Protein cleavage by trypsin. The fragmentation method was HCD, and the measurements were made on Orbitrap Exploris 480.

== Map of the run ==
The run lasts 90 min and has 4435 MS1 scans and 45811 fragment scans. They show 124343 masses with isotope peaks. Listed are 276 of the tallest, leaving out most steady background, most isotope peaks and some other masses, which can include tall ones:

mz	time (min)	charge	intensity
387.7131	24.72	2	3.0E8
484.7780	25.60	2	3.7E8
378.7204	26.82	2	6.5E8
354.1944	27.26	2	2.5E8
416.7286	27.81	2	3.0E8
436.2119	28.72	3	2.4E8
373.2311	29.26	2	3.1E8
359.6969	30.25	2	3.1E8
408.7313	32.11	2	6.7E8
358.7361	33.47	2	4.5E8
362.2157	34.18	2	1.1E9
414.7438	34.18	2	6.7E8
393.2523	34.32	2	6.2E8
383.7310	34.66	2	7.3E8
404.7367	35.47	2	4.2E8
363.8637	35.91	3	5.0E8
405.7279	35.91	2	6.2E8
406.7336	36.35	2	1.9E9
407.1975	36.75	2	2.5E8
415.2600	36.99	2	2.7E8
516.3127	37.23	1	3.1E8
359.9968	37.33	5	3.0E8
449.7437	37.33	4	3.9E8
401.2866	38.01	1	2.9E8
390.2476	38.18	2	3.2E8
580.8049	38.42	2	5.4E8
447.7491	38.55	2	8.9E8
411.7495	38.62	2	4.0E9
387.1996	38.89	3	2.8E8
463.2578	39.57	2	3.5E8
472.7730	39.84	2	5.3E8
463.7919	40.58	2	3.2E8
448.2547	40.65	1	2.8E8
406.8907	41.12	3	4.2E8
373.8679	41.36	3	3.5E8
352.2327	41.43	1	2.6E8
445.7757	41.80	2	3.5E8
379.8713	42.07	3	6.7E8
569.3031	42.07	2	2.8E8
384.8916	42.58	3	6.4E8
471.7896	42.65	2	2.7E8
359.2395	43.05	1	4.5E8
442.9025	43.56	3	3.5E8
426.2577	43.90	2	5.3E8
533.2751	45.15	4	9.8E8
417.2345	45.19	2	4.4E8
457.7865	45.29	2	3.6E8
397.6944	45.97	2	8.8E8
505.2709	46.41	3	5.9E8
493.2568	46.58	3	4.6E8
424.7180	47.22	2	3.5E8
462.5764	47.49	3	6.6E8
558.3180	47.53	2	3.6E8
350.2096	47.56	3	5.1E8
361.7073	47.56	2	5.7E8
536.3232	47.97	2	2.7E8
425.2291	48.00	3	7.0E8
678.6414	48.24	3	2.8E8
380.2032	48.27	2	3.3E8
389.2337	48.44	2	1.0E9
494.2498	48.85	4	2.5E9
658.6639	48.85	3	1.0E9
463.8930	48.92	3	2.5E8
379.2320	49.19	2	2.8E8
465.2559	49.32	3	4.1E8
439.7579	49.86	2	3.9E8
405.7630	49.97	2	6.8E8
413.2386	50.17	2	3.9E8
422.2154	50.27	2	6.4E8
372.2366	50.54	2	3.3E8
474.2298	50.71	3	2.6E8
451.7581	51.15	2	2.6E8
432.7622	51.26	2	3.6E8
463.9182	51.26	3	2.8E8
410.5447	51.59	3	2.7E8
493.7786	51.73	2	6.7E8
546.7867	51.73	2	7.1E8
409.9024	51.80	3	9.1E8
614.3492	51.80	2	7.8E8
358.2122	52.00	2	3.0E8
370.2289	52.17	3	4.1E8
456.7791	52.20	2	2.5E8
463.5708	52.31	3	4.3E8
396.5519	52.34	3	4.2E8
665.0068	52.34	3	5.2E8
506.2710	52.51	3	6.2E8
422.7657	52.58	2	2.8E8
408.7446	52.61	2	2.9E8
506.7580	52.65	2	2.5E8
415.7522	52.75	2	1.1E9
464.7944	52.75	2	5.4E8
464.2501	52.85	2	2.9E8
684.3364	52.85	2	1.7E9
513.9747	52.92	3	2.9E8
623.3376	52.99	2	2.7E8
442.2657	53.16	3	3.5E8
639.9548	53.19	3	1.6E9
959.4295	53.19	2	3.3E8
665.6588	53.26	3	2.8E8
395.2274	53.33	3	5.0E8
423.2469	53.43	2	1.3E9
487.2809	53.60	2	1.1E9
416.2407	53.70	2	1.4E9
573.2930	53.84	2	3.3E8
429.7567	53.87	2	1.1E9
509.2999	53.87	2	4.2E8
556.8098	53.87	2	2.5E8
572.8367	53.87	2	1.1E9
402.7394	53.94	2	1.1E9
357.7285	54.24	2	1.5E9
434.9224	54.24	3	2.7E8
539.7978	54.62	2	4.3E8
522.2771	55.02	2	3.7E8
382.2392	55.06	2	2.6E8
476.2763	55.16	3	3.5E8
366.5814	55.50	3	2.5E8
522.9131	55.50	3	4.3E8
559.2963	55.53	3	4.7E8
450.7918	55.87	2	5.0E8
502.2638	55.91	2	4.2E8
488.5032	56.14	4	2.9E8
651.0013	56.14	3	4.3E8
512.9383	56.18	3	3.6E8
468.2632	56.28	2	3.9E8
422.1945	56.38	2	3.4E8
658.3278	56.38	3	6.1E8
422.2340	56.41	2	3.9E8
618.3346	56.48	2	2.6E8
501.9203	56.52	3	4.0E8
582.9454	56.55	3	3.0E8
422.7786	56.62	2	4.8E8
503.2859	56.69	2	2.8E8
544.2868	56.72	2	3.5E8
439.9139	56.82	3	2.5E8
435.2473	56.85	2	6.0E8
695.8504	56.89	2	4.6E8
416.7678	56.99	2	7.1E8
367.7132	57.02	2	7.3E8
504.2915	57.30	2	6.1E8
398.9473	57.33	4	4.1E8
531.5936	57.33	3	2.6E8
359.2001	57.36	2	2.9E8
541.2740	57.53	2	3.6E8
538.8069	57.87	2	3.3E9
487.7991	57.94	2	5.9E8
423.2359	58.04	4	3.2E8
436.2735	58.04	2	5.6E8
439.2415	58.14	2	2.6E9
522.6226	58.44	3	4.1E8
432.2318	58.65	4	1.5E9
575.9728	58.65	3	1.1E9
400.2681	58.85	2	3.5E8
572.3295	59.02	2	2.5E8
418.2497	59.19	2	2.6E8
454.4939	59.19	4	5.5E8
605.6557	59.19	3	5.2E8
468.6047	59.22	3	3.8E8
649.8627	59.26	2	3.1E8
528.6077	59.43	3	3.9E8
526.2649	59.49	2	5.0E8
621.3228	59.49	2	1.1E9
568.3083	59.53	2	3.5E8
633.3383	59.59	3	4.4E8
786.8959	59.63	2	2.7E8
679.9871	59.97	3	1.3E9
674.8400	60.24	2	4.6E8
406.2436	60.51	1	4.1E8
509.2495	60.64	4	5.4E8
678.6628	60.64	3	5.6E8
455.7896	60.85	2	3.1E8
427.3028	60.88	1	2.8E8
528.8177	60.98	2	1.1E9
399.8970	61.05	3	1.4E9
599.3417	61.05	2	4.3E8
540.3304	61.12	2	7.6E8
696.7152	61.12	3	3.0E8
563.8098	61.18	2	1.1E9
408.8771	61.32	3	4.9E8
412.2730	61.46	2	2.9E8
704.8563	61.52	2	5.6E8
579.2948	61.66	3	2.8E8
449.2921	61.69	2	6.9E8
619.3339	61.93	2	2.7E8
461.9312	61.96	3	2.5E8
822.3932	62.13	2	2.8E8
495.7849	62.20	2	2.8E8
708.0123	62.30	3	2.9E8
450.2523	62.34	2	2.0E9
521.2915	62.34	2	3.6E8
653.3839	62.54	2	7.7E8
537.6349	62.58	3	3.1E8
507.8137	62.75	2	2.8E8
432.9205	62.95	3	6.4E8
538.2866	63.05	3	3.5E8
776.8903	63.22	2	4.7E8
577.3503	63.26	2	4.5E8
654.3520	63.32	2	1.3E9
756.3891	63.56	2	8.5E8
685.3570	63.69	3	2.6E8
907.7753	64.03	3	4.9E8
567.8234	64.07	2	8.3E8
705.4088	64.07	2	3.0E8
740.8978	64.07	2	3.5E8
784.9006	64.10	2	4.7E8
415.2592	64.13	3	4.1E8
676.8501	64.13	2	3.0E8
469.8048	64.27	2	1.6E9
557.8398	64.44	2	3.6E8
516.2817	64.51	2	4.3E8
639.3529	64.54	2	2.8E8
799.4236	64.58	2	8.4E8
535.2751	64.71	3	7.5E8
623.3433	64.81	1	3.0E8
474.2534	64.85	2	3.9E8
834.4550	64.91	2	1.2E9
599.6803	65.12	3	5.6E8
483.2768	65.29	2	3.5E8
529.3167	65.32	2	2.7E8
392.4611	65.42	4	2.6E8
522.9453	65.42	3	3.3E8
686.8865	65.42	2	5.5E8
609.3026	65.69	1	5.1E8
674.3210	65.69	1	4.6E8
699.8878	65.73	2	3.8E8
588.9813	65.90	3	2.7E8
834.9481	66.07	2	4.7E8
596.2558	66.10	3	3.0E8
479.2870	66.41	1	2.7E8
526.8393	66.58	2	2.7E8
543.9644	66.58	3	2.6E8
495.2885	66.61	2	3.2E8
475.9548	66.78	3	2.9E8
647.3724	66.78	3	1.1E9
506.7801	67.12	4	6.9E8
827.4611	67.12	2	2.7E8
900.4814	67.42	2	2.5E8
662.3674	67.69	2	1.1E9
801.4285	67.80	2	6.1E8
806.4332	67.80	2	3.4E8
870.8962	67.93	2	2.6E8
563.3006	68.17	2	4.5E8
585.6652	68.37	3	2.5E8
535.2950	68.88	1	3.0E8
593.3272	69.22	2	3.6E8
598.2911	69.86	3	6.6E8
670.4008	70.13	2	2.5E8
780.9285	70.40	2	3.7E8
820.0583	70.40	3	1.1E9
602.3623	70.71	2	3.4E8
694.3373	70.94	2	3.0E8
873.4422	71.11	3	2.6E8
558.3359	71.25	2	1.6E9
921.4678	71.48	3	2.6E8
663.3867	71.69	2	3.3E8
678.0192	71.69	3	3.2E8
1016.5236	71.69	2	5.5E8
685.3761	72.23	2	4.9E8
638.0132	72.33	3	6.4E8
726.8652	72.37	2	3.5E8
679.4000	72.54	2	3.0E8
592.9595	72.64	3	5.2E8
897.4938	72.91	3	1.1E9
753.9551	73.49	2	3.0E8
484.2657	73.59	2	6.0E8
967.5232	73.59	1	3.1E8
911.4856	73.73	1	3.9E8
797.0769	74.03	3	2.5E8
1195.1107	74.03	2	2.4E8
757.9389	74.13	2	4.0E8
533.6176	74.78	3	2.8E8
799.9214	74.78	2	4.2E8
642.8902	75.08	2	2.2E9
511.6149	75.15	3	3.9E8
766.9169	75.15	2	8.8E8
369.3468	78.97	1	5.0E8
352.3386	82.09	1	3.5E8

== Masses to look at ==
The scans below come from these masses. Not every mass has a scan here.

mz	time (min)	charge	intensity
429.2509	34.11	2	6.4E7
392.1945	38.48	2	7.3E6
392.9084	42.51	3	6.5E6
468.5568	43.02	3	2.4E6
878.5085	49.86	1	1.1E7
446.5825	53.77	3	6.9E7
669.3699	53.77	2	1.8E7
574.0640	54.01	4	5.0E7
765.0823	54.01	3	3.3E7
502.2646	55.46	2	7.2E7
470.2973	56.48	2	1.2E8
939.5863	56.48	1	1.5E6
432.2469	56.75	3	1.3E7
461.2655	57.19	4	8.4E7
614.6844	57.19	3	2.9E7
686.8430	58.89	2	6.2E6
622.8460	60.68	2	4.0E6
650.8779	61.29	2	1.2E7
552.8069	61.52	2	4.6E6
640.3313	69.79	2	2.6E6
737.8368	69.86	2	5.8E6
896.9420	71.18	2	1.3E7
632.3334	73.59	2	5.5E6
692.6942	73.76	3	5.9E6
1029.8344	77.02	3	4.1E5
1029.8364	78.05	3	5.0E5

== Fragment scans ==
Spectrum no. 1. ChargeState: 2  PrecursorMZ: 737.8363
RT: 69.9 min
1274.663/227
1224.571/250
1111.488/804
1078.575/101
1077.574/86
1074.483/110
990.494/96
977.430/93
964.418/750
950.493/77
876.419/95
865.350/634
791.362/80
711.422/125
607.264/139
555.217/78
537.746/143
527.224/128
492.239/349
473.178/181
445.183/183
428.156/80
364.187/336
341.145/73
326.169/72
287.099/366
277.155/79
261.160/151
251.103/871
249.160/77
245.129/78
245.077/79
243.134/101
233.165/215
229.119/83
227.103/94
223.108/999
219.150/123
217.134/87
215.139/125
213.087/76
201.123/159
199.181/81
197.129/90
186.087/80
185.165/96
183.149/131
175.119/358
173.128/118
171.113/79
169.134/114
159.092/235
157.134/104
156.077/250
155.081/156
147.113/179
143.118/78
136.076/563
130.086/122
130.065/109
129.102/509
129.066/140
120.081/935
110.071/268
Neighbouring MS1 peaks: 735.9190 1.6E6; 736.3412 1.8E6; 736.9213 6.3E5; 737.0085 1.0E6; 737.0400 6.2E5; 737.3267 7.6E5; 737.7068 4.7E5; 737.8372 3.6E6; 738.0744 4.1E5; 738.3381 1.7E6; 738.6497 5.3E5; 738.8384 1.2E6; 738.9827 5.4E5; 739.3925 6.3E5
Sequence: SYLFVEEDWMR
Est. probability: 99%
Assignments: a_2 (223.11); imm(F) (120.08); b_2 (251.10); y_8 (1111.49); y_7 (964.42); y_6 (865.35); imm(Y) (136.08); y_1 (175.12); y_3 (492.24); b_3 (364.19); y_9 (1224.57); imm(W) (159.09); LF-28 internal (233.17); VE-28 internal (201.12); LF internal (261.16); y_4 (607.26); VE internal (229.12); ED internal (245.08); YL internal (277.16); YL-28 internal (249.16)

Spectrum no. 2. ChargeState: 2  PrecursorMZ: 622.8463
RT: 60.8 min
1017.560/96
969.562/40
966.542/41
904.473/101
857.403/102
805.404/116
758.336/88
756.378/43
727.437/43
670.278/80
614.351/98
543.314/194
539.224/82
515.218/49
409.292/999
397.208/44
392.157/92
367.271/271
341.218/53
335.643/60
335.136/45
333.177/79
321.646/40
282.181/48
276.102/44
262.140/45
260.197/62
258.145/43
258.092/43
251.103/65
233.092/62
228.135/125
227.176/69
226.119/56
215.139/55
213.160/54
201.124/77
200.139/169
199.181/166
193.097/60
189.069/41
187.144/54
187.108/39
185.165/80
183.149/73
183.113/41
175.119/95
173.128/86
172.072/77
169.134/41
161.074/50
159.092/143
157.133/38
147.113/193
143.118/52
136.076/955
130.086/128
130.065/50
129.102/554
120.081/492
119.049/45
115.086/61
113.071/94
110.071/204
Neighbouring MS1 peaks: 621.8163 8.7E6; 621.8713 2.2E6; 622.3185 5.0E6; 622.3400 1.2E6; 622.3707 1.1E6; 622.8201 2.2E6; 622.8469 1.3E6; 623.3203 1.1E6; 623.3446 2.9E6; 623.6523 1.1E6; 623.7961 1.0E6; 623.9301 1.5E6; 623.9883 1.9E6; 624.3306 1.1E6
Sequence: NILVTITEEGR
Est. probability: 75%
Competing matches: LLNVNTDSLQK - 5%
More than one peptide fits the precursor and some of the fragments.
Assignments under the best match: a_2 (200.14); b_2 (228.14); y_7 (805.40); y_8 (904.47); y_9 (1017.56); y_1 (175.12); b_3 (341.22)

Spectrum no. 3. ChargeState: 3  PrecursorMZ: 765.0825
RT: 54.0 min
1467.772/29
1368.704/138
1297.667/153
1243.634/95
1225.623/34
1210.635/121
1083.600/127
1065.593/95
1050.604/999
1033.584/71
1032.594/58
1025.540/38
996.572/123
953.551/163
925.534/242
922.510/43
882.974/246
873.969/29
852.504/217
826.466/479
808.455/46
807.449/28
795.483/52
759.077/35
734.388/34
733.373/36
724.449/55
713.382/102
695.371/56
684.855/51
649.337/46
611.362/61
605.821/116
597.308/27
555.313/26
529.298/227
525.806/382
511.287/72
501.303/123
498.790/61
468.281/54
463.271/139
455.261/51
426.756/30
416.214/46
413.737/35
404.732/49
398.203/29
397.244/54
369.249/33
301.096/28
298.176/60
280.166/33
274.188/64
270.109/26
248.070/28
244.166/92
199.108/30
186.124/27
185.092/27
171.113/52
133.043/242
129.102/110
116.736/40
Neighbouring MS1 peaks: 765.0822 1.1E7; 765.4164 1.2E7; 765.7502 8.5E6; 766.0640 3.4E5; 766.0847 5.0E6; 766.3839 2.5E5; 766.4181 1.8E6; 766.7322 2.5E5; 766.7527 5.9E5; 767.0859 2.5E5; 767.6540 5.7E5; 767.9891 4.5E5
Sequence: KGTEIPSLVASC[+57.0215]PTGAIRPNPK
Est. probability: 99%
Assignments: y_10 (1050.60); b_8 (826.47); y_10^2 (525.81); y_17^2 (882.97); b_9 (925.53); imm(C(cam)) (133.04); b_5 (529.30); y_8 (852.50); y_9 (953.55); y_12 (1297.67); b_9^2 (463.27); y_13 (1368.70); b_11 (1083.60); a_5 (501.30); b_10 (996.57); y_11 (1210.64); y_11^2 (605.82); y_1-18 (129.10); b_7 (713.38); b_12 (1243.63); b_11-18 (1065.59); y_2 (244.17); b_5-18 (511.29); y_10-17 (1033.58); b_10^2 (498.79); y_5 (611.36); IPS internal (298.18); y_10-18 (1032.59); b_7-18 (695.37); y_6 (724.45); PSLVA internal (468.28); PSLV internal (397.24); VA internal (171.11); y_7 (795.48); y_4 (455.26); y_13^2 (684.86); b_8-18^2 (404.73); b_8-18 (808.46); b_4 (416.21); y_12^2 (649.34); b_20^2 (1025.54); b_8^2 (413.74); parent-18^3 (759.08); b_12-18 (1225.62); y_14^2 (734.39); IPS-18 internal (280.17); y_8^2 (426.76); PT internal (199.11); y_17-18^2 (873.97); y_14 (1467.77); b_4-18 (398.20); SC[+57.0215] internal (248.07); b_2 (186.12); PS internal (185.09); y_11-17^2 (597.31); PSLVAS internal (555.31)

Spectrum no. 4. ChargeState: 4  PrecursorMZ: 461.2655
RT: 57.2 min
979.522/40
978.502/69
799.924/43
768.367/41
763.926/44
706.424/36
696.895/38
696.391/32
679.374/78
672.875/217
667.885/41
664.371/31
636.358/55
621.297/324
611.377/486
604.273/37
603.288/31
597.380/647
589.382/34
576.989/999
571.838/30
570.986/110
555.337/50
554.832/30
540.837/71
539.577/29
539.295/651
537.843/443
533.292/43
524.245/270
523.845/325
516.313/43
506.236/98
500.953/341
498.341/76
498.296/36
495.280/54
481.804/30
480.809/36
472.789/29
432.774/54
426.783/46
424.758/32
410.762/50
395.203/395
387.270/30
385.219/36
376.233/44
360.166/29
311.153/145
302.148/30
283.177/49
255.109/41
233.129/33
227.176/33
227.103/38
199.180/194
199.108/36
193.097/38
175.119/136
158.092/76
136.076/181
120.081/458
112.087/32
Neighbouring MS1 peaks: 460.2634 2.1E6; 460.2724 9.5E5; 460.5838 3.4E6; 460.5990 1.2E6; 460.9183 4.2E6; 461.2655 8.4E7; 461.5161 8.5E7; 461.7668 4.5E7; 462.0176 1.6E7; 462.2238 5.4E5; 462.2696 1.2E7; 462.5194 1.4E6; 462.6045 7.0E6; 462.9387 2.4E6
Sequence: LIDRPIRPLFPEGYR
Est. probability: 99%
Assignments: y_14^3 (576.99); y_13^3 (539.30); b_10^2 (611.38); imm(F) (120.08); b_9^2 (537.84); y_3 (395.20); y_12^3 (500.95); y_5 (621.30); y_4 (524.25); y_11^2 (672.88); a_2 (199.18); imm(Y) (136.08); y_5^2 (311.15); y_1 (175.12); y_4-18 (506.24); y_1-17 (158.09); y_8 (978.50); b_7^2 (432.77); y_13-17^2 (799.92); y_6 (768.37); PE internal (227.10); y_5-17 (604.27); IDR internal (385.22); PE-28 internal (199.11); b_2 (227.18); imm(R-17) (112.09); y_5-18 (603.29); y_5-18^2 (302.15); b_8-17^2 (472.79)

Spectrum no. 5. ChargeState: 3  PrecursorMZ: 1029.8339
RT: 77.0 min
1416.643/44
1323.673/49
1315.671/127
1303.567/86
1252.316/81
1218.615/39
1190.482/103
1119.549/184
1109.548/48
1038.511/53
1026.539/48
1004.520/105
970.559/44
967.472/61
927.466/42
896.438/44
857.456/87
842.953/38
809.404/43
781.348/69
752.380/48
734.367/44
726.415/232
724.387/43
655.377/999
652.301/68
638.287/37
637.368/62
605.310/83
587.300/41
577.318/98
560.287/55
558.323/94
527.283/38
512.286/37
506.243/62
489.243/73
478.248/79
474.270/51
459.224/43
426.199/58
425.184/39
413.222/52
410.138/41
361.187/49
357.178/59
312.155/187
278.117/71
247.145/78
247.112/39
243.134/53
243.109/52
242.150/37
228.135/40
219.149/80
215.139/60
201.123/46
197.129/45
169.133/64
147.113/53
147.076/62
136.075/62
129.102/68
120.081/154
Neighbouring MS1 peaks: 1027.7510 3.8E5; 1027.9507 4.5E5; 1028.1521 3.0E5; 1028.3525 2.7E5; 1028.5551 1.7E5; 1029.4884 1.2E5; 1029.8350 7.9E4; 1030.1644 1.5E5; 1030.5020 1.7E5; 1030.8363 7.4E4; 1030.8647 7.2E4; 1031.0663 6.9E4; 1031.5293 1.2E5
Sequence: FVNQYEFM[+15.9949]DIILENPVDFMAPPGGSIK
Est. probability: 99%
Assignments: y_7 (655.38); y_8 (726.42); PVD internal (312.16); y_11 (1119.55); imm(F) (120.08); y_13 (1315.67); y_10 (1004.52); b_9 (1190.48); y_6 (558.32); y_9 (857.46); b_10 (1303.57); a_2 (219.15); b_2 (247.15); b_4 (489.24); b_6 (781.35); y_1-18 (129.10); b_5 (652.30); PV-28 internal (169.13); y_7-18 (637.37); imm(Y) (136.08); LE-28 internal (215.14); LEN internal (357.18); NPVD internal (426.20); y_1 (147.11); LE internal (243.13); NQ internal (243.11); b_3 (361.19); PV internal (197.13); b_11 (1416.64); PVDF internal (459.22); FM[+15.9949]D internal (410.14); y_12 (1218.62)
Apparently also in the isolation window: SLNHIYAQVINDDLGITLAAASSLDAEFK, charge 3, m/z 1030.53; its peaks: b_2 (201.12); y_7 (809.40); y_8 (896.44); b_8 (927.47); y_9 (967.47); b_9 (1026.54); y_10 (1038.51); y_11 (1109.55); y_13 (1323.67)

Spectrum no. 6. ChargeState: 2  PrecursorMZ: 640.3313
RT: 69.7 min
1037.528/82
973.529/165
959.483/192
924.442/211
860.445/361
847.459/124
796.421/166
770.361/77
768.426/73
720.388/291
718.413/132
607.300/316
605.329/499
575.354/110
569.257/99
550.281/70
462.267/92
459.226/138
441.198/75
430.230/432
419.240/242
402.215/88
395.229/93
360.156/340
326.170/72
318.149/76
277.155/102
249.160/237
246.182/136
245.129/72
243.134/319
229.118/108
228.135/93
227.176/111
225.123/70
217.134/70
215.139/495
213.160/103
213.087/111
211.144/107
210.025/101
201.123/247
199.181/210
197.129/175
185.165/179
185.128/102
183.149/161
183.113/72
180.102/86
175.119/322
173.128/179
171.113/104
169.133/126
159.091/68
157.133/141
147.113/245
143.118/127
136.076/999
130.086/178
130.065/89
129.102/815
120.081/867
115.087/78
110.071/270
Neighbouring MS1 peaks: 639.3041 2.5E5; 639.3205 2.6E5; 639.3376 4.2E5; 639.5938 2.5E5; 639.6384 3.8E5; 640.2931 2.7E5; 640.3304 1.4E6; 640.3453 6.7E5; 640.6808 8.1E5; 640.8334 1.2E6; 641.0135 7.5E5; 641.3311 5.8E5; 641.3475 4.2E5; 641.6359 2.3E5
Sequence: ELLGM[+15.9949]LGMPFR
Est. probability: 99%
Assignments: imm(F) (120.08); a_2 (215.14); y_8-64 (860.45); y_1 (175.12); b_2 (243.13); y_5 (607.30); y_6 (720.39); y_3 (419.24); y_8 (924.44); y_9-64 (973.53); b_4-18 (395.23); y_3-17 (402.22); y_9 (1037.53); LGM[+15.9949] internal (318.15); b_2-18 (225.12); y_4 (550.28)

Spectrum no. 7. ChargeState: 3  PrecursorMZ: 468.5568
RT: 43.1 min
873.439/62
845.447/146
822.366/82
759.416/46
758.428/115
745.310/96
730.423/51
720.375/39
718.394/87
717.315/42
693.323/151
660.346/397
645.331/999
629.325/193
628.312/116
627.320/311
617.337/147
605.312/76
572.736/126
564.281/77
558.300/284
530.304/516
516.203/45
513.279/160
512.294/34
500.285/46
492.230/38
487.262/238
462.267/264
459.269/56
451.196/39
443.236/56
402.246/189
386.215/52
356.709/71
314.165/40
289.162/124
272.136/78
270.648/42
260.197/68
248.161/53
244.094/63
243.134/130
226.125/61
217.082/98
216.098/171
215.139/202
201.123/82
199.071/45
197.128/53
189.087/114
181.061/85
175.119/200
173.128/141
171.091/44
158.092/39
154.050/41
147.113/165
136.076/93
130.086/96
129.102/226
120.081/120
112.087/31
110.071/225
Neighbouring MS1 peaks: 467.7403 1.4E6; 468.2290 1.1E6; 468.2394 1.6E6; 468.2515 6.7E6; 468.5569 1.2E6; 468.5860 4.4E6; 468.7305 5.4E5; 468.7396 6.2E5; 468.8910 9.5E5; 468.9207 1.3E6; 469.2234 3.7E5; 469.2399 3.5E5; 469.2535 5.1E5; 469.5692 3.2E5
Sequence: RDEN[+0.9840]GTAHFDLK
Est. probability: 65%
Assignments: y_1-18 (129.10); imm(H) (110.07); y_1 (147.11); b_10^2 (572.74); imm(F) (120.08); b_7 (745.31); y_1-17 (130.09); b_2 (272.14); y_2 (260.20); b_4 (516.20); a_7 (717.32); imm(R-17) (112.09)

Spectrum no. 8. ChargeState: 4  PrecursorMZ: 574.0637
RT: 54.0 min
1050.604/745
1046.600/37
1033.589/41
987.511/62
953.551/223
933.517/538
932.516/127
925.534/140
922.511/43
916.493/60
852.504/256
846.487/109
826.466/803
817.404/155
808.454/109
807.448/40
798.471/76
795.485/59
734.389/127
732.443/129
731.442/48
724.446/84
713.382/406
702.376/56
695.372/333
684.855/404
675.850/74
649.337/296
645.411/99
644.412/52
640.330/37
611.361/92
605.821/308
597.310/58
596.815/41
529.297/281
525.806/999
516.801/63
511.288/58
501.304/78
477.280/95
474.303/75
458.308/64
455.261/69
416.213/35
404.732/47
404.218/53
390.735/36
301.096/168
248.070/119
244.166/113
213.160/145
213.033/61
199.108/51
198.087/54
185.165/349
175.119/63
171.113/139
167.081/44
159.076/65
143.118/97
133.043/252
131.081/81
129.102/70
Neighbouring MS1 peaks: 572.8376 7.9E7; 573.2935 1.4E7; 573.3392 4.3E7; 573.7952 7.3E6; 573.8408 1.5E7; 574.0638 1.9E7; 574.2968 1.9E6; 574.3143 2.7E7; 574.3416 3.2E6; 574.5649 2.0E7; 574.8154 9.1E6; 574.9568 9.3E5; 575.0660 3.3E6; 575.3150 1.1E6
The same neutral mass as scan 3, at another charge and at about the same time. The peaks in common include that scan's y_8, y_9, y_10, y_10^2, y_11^2, y_12^2, y_13^2 and y_14^2.
Sequence: KGTEIPSLVASC[+57.0215]PTGAIRPNPK
Est. probability: 99%
Assignments: y_10^2 (525.81); b_8 (826.47); y_10 (1050.60); b_7 (713.38); y_13^2 (684.86); b_7-18 (695.37); y_11^2 (605.82); y_12^2 (649.34); b_5 (529.30); y_8 (852.50); imm(C(cam)) (133.04); y_9 (953.55); b_9 (925.53); VA internal (171.11); y_14^2 (734.39); SC[+57.0215] internal (248.07); y_2 (244.17); b_8-18 (808.45); VA-28 internal (143.12); y_9^2 (477.28); y_5 (611.36); y_6 (724.45); GT-28 internal (131.08); a_5 (501.30); a_8 (798.47); y_13-18^2 (675.85); y_1-18 (129.10); y_4 (455.26); GT internal (159.08); y_10-18^2 (516.80); y_7 (795.49); b_5-18 (511.29); y_11-17^2 (597.31); y_11^3 (404.22); PT internal (199.11); b_8-18^2 (404.73); y_11-18^2 (596.82); y_12-18^2 (640.33); b_4 (416.21)
Apparently also in the isolation window: VLSNSGISVIR, charge 2, m/z 572.84; its peaks: y_1 (175.12); b_2 (213.16); y_4 (474.30); y_6 (644.41); y_7 (731.44); y_9 (932.52)

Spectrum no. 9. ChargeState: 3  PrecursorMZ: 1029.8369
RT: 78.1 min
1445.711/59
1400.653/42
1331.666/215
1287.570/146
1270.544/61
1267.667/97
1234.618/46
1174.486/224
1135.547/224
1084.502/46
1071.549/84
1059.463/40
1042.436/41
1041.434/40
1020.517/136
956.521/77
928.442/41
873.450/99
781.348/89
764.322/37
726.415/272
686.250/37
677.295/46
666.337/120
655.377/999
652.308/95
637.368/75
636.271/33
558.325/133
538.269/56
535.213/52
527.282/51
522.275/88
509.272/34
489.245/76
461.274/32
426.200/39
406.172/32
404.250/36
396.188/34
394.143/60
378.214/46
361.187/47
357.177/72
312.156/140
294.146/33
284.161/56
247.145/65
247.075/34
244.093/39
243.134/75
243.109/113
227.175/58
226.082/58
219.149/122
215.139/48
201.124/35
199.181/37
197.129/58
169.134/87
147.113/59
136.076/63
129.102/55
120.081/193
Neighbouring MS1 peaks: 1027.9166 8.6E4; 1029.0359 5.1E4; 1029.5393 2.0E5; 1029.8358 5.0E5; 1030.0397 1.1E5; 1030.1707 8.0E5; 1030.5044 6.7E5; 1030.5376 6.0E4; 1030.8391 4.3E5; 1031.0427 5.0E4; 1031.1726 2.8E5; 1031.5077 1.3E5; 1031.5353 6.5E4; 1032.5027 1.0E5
Same precursor as scan 5. A modification may sit on another residue here, which would move the fragments between the two sites. Recurring here: scan 5's b_3, b_4, b_5, b_6, y_1, y_6, y_7 and y_8.
Sequence: FVNQYEFMDIILENPVDFM[+15.9949]APPGGSIK
Est. probability: 99%
Assignments: y_7 (655.38); y_8 (726.42); y_11 (1135.55); b_9 (1174.49); y_13 (1331.67); imm(F) (120.08); b_10 (1287.57); PVD internal (312.16); y_10 (1020.52); y_6 (558.33); a_2 (219.15); y_13^2 (666.34); NQ internal (243.11); y_9 (873.45); y_13-64 (1267.67); b_5 (652.31); b_6 (781.35); PV-28 internal (169.13); y_11-64 (1071.55); y_10-64 (956.52); b_4 (489.25); LE internal (243.13); y_7-18 (637.37); LEN internal (357.18); b_2 (247.15); imm(Y) (136.08); b_10-17 (1270.54); FMD internal (394.14); y_14 (1445.71); y_1 (147.11); II internal (227.18); PV internal (197.13); EN-18 internal (226.08); y_1-18 (129.10); NQYE internal (535.21); LE-28 internal (215.14); b_3 (361.19); y_12 (1234.62); PVDFM[+15.9949]A internal (677.30); b_11 (1400.65); b_8-17 (1042.44); b_8 (1059.46); NPVD internal (426.20); EN internal (244.09); b_6-17 (764.32); II-28 internal (199.18); y_4 (404.25); SI internal (201.12); PPGGS internal (396.19); PPGGSI internal (509.27); MD internal (247.08); y_5 (461.27); NQY internal (406.17)

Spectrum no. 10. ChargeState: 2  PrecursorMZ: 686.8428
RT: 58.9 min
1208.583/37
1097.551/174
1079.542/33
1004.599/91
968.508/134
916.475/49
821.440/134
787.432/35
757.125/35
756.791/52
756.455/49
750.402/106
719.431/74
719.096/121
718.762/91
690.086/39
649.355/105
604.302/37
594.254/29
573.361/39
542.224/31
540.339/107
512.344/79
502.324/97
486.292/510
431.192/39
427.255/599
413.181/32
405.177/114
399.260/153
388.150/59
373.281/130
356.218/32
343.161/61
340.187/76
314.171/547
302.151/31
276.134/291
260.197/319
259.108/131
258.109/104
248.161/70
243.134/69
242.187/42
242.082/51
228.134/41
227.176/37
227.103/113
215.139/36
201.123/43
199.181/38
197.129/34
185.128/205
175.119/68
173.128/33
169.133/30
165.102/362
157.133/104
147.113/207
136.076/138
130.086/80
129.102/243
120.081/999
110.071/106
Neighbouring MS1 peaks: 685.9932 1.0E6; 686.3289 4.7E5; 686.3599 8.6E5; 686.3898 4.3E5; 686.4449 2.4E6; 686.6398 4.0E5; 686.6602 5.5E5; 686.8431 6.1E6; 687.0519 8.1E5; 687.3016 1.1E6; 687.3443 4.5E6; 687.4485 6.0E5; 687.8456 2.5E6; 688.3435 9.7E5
Sequence: FQEFATYPEIK
Est. probability: 99%
Assignments: imm(F) (120.08); y_4 (486.29); y_2 (260.20); b_2 (276.13); y_1-18 (129.10); y_1 (147.11); y_9 (1097.55); imm(Y) (136.08); y_7 (821.44); y_8 (968.51); b_2-17 (259.11); b_3 (405.18); PE internal (227.10); y_6 (750.40); y_5 (649.36); QE internal (258.11); y_1-17 (130.09); PEI internal (340.19); EI internal (243.13); b_3-17 (388.15); y_2-18 (242.19); y_10-18^2 (604.30); EI-28 internal (215.14); y_9-18 (1079.54)

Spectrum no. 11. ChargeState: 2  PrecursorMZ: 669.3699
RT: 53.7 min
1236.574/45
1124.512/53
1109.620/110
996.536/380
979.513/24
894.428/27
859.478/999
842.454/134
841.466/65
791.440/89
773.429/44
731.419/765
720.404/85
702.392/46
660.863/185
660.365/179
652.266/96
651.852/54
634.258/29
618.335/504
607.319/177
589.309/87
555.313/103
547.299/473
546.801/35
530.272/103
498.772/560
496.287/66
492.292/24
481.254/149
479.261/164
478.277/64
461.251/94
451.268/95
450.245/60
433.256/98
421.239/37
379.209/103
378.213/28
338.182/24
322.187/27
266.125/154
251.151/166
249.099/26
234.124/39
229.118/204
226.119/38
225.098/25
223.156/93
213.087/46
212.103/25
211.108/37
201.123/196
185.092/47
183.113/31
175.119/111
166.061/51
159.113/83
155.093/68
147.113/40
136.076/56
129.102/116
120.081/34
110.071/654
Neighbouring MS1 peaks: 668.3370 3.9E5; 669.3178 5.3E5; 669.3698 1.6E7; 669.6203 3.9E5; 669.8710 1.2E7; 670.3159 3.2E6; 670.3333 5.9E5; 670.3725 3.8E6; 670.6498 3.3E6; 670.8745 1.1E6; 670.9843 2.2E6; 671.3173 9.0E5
Sequence: EVLHQLAPQFR
Est. probability: 99%
Assignments: y_7 (859.48); y_6 (731.42); imm(H) (110.07); y_8^2 (498.77); y_5 (618.34); y_4 (547.30); y_8 (996.54); b_2 (229.12); a_2 (201.12); parent-18^2 iso1 (660.86); parent-18^2 (660.37); b_5 (607.32); LH internal (251.15); b_4 (479.26); HQ internal (266.13); y_7-17 (842.45); y_1 (175.12); y_9 (1109.62); y_9^2 (555.31); LHQ internal (379.21); y_4-17 (530.27); a_4 (451.27); b_4-18 (461.25); LH-28 internal (223.16); b_7 (791.44); b_5-18 (589.31); b_6 (720.40); VLHQ internal (478.28); y_3 (450.25); b_6-18 (702.39); b_7-18 (773.43); PQ internal (226.12); b_2-18 (211.11); y_9-17^2 (546.80); imm(F) (120.08); y_2 (322.19); y_8-17 (979.51); LHQL internal (492.29)

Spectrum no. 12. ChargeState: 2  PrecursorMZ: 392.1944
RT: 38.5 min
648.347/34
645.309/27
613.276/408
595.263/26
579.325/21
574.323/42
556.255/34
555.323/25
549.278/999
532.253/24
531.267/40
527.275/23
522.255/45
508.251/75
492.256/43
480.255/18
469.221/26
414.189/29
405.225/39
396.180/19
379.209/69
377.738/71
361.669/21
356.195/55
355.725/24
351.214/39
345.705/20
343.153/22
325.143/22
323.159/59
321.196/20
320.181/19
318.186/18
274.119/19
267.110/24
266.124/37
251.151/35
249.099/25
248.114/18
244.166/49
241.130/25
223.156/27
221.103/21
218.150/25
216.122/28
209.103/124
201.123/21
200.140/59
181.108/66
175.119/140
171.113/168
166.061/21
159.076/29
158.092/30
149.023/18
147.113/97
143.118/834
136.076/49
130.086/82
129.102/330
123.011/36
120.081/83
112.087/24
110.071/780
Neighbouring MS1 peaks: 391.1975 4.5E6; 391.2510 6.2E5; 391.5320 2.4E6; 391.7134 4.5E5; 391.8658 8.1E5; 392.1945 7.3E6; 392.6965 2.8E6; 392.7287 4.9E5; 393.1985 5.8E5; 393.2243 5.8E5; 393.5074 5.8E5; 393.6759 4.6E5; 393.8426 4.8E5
Sequence: AVGSFM[+15.9949]R
Est. probability: 98%
Assignments: y_5-64 (549.28); a_2 (143.12); y_5 (613.28); b_2 (171.11); y_1 (175.12); imm(F) (120.08); a_3 (200.14); y_4-64 (492.26); y_3-64 (405.23); y_6-64 (648.35); y_4 (556.26); y_1-17 (158.09); y_5-18 (595.26); y_3 (469.22); imm(R-17) (112.09)

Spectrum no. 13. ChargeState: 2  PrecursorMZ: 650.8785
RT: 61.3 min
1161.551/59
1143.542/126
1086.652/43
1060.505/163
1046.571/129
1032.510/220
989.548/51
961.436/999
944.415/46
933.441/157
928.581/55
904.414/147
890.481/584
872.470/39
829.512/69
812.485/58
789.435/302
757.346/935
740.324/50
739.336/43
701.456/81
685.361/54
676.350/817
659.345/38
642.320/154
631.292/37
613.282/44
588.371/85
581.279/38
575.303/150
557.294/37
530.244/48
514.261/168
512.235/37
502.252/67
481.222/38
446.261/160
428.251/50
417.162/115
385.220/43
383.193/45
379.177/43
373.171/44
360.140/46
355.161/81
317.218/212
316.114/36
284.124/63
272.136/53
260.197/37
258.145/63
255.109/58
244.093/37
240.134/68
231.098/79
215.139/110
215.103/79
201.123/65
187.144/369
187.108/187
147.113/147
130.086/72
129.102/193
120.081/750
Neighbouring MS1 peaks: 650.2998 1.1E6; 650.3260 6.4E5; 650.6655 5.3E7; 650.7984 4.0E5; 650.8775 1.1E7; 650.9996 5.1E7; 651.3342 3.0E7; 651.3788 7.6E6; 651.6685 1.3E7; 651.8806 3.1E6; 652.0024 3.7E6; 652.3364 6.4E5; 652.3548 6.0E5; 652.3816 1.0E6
Sequence: DVSAVQLGTIVAK
Est. probability: 90%
Assignments: y_3 (317.22); y_1-18 (129.10); a_2 (187.11); y_1 (147.11); y_6 (588.37); y_7 (701.46); b_4-18 (355.16); b_2 (215.10); y_1-17 (130.09); y_8 (829.51); y_2-17 (201.12); b_3-18 (284.12); y_8-17 (812.49); y_9 (928.58); b_4 (373.17); y_11 (1086.65)
Apparently also in the isolation window: DRIEQDFGVTITEEGIK, charge 3, m/z 650.67; its peaks: y_2 (260.20); b_2 (272.14); b_3 (385.22); y_4 (446.26); b_4 (514.26); y_5 (575.30); b_5 (642.32); y_6 (676.35); b_6 (757.35); y_7 (789.44); y_8 (890.48); b_7 (904.41); b_8 (961.44); y_9 (989.55); y_10 (1046.57); b_9 (1060.51); b_10 (1161.55)

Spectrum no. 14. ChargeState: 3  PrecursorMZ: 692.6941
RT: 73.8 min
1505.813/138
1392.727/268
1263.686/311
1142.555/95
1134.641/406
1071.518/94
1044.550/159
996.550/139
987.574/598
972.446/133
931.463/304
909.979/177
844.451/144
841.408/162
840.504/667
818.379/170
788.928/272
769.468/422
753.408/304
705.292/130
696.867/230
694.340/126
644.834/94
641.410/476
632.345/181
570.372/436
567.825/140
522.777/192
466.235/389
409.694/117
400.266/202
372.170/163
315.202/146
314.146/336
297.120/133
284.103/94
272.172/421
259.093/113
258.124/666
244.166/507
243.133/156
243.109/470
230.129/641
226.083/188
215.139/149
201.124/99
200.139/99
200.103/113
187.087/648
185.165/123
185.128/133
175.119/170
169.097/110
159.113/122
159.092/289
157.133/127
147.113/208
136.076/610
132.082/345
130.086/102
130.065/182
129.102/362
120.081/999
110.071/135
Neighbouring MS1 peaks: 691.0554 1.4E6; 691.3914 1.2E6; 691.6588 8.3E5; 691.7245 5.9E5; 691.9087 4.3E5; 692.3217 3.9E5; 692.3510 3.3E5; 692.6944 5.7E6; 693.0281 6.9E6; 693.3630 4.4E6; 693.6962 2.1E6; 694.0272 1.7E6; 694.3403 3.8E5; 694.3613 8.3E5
Sequence: AWNQALEEFFAQAGLKPR
Est. probability: 99%
Assignments: imm(F) (120.08); y_8 (840.50); b_2 (258.12); a_2 (230.13); y_9 (987.57); y_6 (641.41); NQ internal (243.11); y_5 (570.37); y_7 (769.47); y_2 (272.17); y_10 (1134.64); NQA internal (314.15); y_11 (1263.69); y_13^2 (753.41); imm(W) (159.09); y_14^2 (788.93); y_12 (1392.73); y_12^2 (696.87); y_3 (400.27); y_11^2 (632.35); y_16^2 (909.98); y_1 (175.12); b_3 (372.17); LE internal (243.13); LE-28 internal (215.14); y_15-17^2 (844.45); y_10^2 (567.83); y_13 (1505.81); AL internal (185.13); AL-28 internal (157.13); EE internal (259.09); QA internal (200.10)

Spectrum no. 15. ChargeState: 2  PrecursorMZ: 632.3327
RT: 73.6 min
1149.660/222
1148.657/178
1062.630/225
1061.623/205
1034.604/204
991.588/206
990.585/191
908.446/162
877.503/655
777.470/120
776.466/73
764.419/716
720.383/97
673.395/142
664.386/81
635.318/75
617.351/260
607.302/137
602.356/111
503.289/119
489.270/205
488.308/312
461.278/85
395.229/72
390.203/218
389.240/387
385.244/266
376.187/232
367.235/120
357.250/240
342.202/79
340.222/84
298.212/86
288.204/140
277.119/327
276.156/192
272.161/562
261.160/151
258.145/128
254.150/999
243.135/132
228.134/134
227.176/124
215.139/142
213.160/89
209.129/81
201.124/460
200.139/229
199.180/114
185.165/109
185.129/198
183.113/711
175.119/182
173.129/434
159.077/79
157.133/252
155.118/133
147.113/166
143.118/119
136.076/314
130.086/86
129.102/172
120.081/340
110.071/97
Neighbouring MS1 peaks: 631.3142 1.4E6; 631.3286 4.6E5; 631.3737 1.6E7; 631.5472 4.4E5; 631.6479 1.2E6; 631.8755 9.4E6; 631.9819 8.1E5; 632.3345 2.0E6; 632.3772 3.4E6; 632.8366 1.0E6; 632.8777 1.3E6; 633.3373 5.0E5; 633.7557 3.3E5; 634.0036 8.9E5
Compared with scan 6, this peptide measures about 16.00 Da lighter. Shared peaks include scan 6's b_2, y_1, y_5 and y_6. Moved by the same mass: that scan's y_8 to 908.45.
Sequence: ELLGMLGMPFR
Est. probability: 90%
Assignments: imm(F) (120.08); y_1 (175.12); y_8 (908.45); a_2 (215.14); y_5 (607.30); b_2 (243.14); y_6 (720.38); b_4-18 (395.23)

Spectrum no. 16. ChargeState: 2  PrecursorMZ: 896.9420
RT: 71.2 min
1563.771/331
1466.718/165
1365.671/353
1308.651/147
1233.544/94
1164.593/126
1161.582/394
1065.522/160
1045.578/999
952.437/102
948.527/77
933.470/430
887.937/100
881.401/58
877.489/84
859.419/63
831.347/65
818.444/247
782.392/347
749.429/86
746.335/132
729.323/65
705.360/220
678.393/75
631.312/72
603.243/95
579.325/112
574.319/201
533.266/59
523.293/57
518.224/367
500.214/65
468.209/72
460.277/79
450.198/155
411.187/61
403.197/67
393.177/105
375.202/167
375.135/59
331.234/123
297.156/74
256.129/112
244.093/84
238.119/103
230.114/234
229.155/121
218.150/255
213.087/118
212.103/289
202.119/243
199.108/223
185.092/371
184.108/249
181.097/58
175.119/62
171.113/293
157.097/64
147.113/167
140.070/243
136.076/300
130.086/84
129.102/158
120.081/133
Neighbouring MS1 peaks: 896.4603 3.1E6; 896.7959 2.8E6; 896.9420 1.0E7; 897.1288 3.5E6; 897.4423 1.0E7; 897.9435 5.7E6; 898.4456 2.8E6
Sequence: QTPTGFDIDLMNEIAK
Est. probability: 99%
Assignments: y_8 (933.47); y_10 (1161.58); PTGFD internal (518.22); y_12 (1365.67); y_14^2 (782.39); y_14 (1563.77); TP-28 internal (171.11); b_2-18 (212.10); y_2 (218.15); y_7 (818.44); a_2 (202.12); b_2 (230.11); TP internal (199.11); y_6 (705.36); y_5 (574.32); y_1 (147.11); y_13 (1466.72); y_1-18 (129.10); y_11 (1308.65); imm(F) (120.08); y_3 (331.23); b_2-17 (213.09); PTG internal (256.13); PTG-18 internal (238.12); parent-18^2 (887.94); NE internal (244.09); y_1-17 (130.09); y_4 (460.28); b_5-17 (468.21); PTGFDI internal (631.31); PTGF internal (403.20); b_7-18 (729.32); b_4-17 (411.19); MNE internal (375.14); TP-18 internal (181.10)
Apparently also in the isolation window: YPDKYDVALVYSEVPAQAVGVFTR, charge 3, m/z 896.46; its peaks: y_1 (175.12); y_5 (579.33); y_6 (678.39); y_7 (749.43); y_8 (877.49); b_7 (881.40); y_9 (948.53); b_8 (952.44); y_10 (1045.58); b_9 (1065.52); b_10 (1164.59)

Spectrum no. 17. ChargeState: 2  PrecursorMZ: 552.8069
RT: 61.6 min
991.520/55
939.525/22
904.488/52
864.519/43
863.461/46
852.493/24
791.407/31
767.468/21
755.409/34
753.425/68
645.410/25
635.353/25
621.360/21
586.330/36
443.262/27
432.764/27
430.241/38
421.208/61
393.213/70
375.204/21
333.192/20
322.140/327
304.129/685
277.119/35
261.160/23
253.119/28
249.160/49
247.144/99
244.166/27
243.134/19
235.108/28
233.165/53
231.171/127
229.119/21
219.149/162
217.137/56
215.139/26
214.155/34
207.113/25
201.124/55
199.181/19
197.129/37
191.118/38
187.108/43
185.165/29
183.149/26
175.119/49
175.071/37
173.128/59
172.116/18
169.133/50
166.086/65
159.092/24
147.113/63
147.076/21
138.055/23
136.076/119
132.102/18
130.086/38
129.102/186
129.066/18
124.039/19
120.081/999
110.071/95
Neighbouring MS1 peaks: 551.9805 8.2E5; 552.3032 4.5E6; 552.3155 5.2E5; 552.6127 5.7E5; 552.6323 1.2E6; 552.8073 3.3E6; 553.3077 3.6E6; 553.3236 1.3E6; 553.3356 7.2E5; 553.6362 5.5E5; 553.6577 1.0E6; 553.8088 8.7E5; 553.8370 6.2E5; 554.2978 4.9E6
Sequence: LSLARPDVSF
Est. probability: 80%
Assignments: imm(F) (120.08); b_7 (753.43); y_1 (166.09); a_2 (173.13); b_2 (201.12); y_9 (991.52); y_8 (904.49); y_7 (791.41); y_2-18 (235.11); y_2 (253.12); b_8 (852.49); b_9 (939.53)

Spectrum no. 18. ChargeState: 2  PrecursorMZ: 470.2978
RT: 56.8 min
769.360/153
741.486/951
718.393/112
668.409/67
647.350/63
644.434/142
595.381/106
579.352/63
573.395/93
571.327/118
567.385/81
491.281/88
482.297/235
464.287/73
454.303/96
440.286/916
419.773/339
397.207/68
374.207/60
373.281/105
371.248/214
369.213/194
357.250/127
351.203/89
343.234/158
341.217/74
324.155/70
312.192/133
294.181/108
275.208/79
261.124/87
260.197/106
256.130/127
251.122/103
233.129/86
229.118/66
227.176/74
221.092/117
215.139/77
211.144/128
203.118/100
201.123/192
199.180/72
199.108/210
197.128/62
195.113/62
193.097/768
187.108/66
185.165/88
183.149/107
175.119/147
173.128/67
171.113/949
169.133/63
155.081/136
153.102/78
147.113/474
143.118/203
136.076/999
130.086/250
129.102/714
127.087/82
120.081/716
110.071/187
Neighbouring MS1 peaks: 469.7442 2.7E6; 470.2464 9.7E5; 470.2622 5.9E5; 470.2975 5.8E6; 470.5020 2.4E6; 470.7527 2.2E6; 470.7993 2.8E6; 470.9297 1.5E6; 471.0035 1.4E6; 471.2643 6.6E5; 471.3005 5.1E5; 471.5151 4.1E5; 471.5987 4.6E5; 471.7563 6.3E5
Sequence: TPPASILLK
Est. probability: 99%
Assignments: y_7 (741.49); a_2 (171.11); y_1-18 (129.10); y_1 (147.11); y_8^2 (419.77); y_1-17 (130.09); PASIL internal (482.30); y_7^2 (371.25); b_2 (199.11); PASI internal (369.21); y_6 (644.43); PAS internal (256.13); y_2 (260.20); PASILL internal (595.38); y_3 (373.28); y_5 (573.40); PPASIL internal (579.35)

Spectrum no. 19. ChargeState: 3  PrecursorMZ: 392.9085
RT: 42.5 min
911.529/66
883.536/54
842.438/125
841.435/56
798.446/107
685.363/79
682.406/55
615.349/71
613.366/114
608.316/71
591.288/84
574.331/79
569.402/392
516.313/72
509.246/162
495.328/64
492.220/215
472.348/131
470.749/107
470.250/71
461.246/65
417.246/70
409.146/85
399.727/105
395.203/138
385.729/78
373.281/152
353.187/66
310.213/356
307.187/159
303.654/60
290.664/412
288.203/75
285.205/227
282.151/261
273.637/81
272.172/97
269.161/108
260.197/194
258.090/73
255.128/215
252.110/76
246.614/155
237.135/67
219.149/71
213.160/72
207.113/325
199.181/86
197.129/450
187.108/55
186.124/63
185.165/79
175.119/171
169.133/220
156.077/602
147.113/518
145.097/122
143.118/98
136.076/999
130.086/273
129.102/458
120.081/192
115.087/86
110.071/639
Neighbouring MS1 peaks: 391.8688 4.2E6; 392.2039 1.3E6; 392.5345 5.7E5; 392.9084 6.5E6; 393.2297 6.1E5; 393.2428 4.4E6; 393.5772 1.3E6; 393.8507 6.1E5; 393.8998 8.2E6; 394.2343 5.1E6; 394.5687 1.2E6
Sequence: KEHNVPVIIK
Est. probability: 99%
Assignments: imm(H) (110.07); y_1 (147.11); y_1-18 (129.10); y_5 (569.40); PVI internal (310.21); y_1-17 (130.09); y_5^2 (285.21); b_4^2 (255.13); b_4-17 (492.22); y_2 (260.20); b_4 (509.25); b_4-17^2 (246.61); y_3 (373.28); b_3 (395.20); y_4 (472.35); b_5-17 (591.29); b_5 (608.32); b_6^2 (353.19)

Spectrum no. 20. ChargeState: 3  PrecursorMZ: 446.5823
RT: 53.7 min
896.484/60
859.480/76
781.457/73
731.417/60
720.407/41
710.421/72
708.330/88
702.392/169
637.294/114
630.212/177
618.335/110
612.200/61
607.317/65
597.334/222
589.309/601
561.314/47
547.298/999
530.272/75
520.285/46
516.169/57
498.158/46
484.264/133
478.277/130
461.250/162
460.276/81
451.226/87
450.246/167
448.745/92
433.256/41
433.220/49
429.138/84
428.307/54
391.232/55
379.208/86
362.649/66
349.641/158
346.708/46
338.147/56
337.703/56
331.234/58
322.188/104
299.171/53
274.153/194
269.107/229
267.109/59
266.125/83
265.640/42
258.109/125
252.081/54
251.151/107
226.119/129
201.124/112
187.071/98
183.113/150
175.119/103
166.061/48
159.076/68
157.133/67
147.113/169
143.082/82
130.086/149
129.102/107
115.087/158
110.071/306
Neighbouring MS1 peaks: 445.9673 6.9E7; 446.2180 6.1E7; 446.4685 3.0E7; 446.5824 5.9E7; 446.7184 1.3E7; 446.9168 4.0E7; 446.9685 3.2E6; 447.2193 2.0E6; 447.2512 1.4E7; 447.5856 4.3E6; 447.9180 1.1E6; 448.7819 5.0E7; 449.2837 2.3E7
The same neutral mass as scan 11, at another charge and at about the same time. The peaks in common include that scan's b_6, y_1, y_2, y_3, y_4, y_5, y_6 and y_7.
Sequence: EVLHQLAPQFR
Est. probability: 99%
Assignments: y_4 (547.30); b_5-18 (589.31); imm(H) (110.07); y_4^2 (274.15); b_6-18 (702.39); y_3 (450.25); b_4-18 (461.25); VLHQ internal (478.28); PQ internal (226.12); a_2 (201.12); y_5 (618.34); LH internal (251.15); y_2 (322.19); y_1 (175.12); LHQ internal (379.21); HQ internal (266.13); y_7 (859.48); y_4-17 (530.27); b_5 (607.32); y_6 (731.42); y_3-17 (433.22); y_4-17^2 (265.64); b_6 (720.41)
Apparently also in the isolation window: MHC[+57.0215]SNLAADALHEAIK, charge 4, m/z 445.97; its peaks: y_1 (147.11); b_2 (269.11); y_3 (331.23); b_3 (429.14); y_4 (460.28); b_4 (516.17); y_5 (597.33); b_5 (630.21); y_6 (710.42); y_7 (781.46); y_8 (896.48)

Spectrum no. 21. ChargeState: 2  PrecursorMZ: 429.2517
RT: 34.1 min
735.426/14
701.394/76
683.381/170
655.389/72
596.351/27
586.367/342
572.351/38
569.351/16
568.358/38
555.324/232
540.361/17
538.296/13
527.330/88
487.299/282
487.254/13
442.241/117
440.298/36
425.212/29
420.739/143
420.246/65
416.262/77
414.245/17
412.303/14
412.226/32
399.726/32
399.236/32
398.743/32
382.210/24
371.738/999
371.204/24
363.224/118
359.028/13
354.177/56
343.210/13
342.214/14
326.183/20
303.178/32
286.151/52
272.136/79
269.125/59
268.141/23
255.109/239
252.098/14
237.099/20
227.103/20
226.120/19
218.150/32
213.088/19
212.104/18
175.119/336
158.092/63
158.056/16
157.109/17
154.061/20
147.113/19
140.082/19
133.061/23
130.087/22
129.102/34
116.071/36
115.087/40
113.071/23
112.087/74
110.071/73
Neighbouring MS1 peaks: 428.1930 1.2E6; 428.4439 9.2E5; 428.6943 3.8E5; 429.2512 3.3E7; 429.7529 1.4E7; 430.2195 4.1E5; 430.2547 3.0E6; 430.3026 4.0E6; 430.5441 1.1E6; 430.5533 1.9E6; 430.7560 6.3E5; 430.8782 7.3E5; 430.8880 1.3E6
Sequence: DRVALQR
Est. probability: 99%
Assignments: y_6^2 (371.74); y_5 (586.37); y_1 (175.12); y_4 (487.30); b_2-17 (255.11); b_5 (555.32); b_6 (683.38); parent-17^2 (420.74); y_6-17^2 (363.22); b_4 (442.24); a_5 (527.33); b_2 (272.14); y_3 (416.26); imm(R-17) (112.09); a_6 (655.39); parent-18^2 (420.25); y_1-17 (158.09); b_3-17 (354.18); y_2-17 (286.15); RVAL internal (440.30); y_2 (303.18); y_3-17 (399.24); b_4-17 (425.21); b_3 (371.20); y_1-18 (157.11); a_4 (414.25); b_5-17 (538.30); a_3 (343.21)

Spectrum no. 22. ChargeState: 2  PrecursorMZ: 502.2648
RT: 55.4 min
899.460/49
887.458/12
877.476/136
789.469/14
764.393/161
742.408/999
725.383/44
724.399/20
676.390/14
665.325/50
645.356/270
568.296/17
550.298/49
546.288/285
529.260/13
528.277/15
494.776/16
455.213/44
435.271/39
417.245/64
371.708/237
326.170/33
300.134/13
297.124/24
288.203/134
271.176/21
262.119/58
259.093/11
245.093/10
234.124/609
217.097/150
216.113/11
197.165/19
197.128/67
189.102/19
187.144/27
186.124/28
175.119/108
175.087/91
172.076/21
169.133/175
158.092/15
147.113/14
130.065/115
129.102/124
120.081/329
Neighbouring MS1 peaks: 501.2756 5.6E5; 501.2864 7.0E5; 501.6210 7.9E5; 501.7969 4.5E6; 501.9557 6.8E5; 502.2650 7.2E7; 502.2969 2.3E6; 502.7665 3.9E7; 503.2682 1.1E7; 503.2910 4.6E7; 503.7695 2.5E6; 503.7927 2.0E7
Sequence: NFPVEELR
Est. probability: 99%
Assignments: y_6 (742.41); a_2 (234.12); imm(F) (120.08); y_4 (546.29); y_5 (645.36); y_6^2 (371.71); PV-28 internal (169.13); y_2 (288.20); y_1 (175.12); PV internal (197.13); y_3 (417.25); b_2 (262.12); y_6-17 (725.38); PVEE internal (455.21); PVE internal (326.17); y_2-17 (271.18); y_6-18 (724.40); PVEEL internal (568.30); y_4-18 (528.28); y_1-17 (158.09); y_4-17 (529.26); EE internal (259.09); b_2-17 (245.09)

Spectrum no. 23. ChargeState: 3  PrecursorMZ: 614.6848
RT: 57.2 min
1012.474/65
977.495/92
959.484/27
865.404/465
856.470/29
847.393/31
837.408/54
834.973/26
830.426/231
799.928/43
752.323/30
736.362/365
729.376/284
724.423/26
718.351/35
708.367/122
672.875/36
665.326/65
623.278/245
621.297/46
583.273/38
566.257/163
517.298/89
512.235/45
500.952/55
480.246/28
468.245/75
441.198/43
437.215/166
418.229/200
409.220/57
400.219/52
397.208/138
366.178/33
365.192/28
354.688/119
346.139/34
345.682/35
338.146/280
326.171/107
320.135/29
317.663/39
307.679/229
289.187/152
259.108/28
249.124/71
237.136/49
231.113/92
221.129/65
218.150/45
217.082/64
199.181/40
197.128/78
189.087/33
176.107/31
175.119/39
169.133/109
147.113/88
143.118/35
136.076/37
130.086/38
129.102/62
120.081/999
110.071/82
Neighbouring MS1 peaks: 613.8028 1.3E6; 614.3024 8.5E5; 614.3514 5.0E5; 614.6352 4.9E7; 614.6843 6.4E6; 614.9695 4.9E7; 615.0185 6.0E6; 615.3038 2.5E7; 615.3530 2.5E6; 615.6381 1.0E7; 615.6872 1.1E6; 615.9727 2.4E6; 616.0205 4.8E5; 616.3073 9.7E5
Same neutral mass as scan 4, at another charge and at about the same time. Shared peaks include that scan's y_1, y_5, y_11^2 and y_12^3.
Sequence: LIDRPIRPLFPEGYR
Est. probability: 90%
Assignments: imm(F) (120.08); y_12^3 (500.95); y_5 (621.30); y_13-17^2 (799.93); a_2 (199.18); y_1 (175.12); imm(Y) (136.08); y_11^2 (672.88); y_14-17^2 (856.47); b_12^2 (724.42)
Apparently also in the isolation window: AEHVEGLEFTDPVEAAK, charge 3, m/z 614.64; its peaks: y_1 (147.11); y_2 (218.15); y_3 (289.19); b_3 (338.15); y_4 (418.23); b_4 (437.22); y_5 (517.30); b_5 (566.26); b_6 (623.28); y_7 (729.38); b_7 (736.36); y_8 (830.43); b_8 (865.40); y_9 (977.50); b_9 (1012.47)

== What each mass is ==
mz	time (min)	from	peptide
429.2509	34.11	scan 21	DRVALQR
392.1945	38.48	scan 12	AVGSFM[+15.9949]R
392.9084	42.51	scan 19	KEHNVPVIIK
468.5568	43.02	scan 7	RDEN[+0.9840]GTAHFDLK (uncertain)
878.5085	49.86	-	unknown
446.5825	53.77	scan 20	EVLHQLAPQFR
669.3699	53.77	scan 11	EVLHQLAPQFR
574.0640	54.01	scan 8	KGTEIPSLVASC[+57.0215]PTGAIRPNPK
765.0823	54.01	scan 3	KGTEIPSLVASC[+57.0215]PTGAIRPNPK
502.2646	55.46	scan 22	NFPVEELR
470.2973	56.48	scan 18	TPPASILLK
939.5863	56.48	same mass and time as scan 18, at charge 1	TPPASILLK
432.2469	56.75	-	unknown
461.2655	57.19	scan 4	LIDRPIRPLFPEGYR
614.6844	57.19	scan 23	LIDRPIRPLFPEGYR
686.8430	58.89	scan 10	FQEFATYPEIK
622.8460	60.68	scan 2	NILVTITEEGR (uncertain)
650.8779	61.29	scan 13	DVSAVQLGTIVAK
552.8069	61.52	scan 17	LSLARPDVSF (uncertain)
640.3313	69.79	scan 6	ELLGM[+15.9949]LGMPFR
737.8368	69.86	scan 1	SYLFVEEDWMR
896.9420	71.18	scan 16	QTPTGFDIDLMNEIAK
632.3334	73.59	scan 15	ELLGMLGMPFR
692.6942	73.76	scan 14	AWNQALEEFFAQAGLKPR
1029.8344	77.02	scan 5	FVNQYEFM[+15.9949]DIILENPVDFMAPPGGSIK
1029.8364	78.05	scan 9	FVNQYEFMDIILENPVDFM[+15.9949]APPGGSIK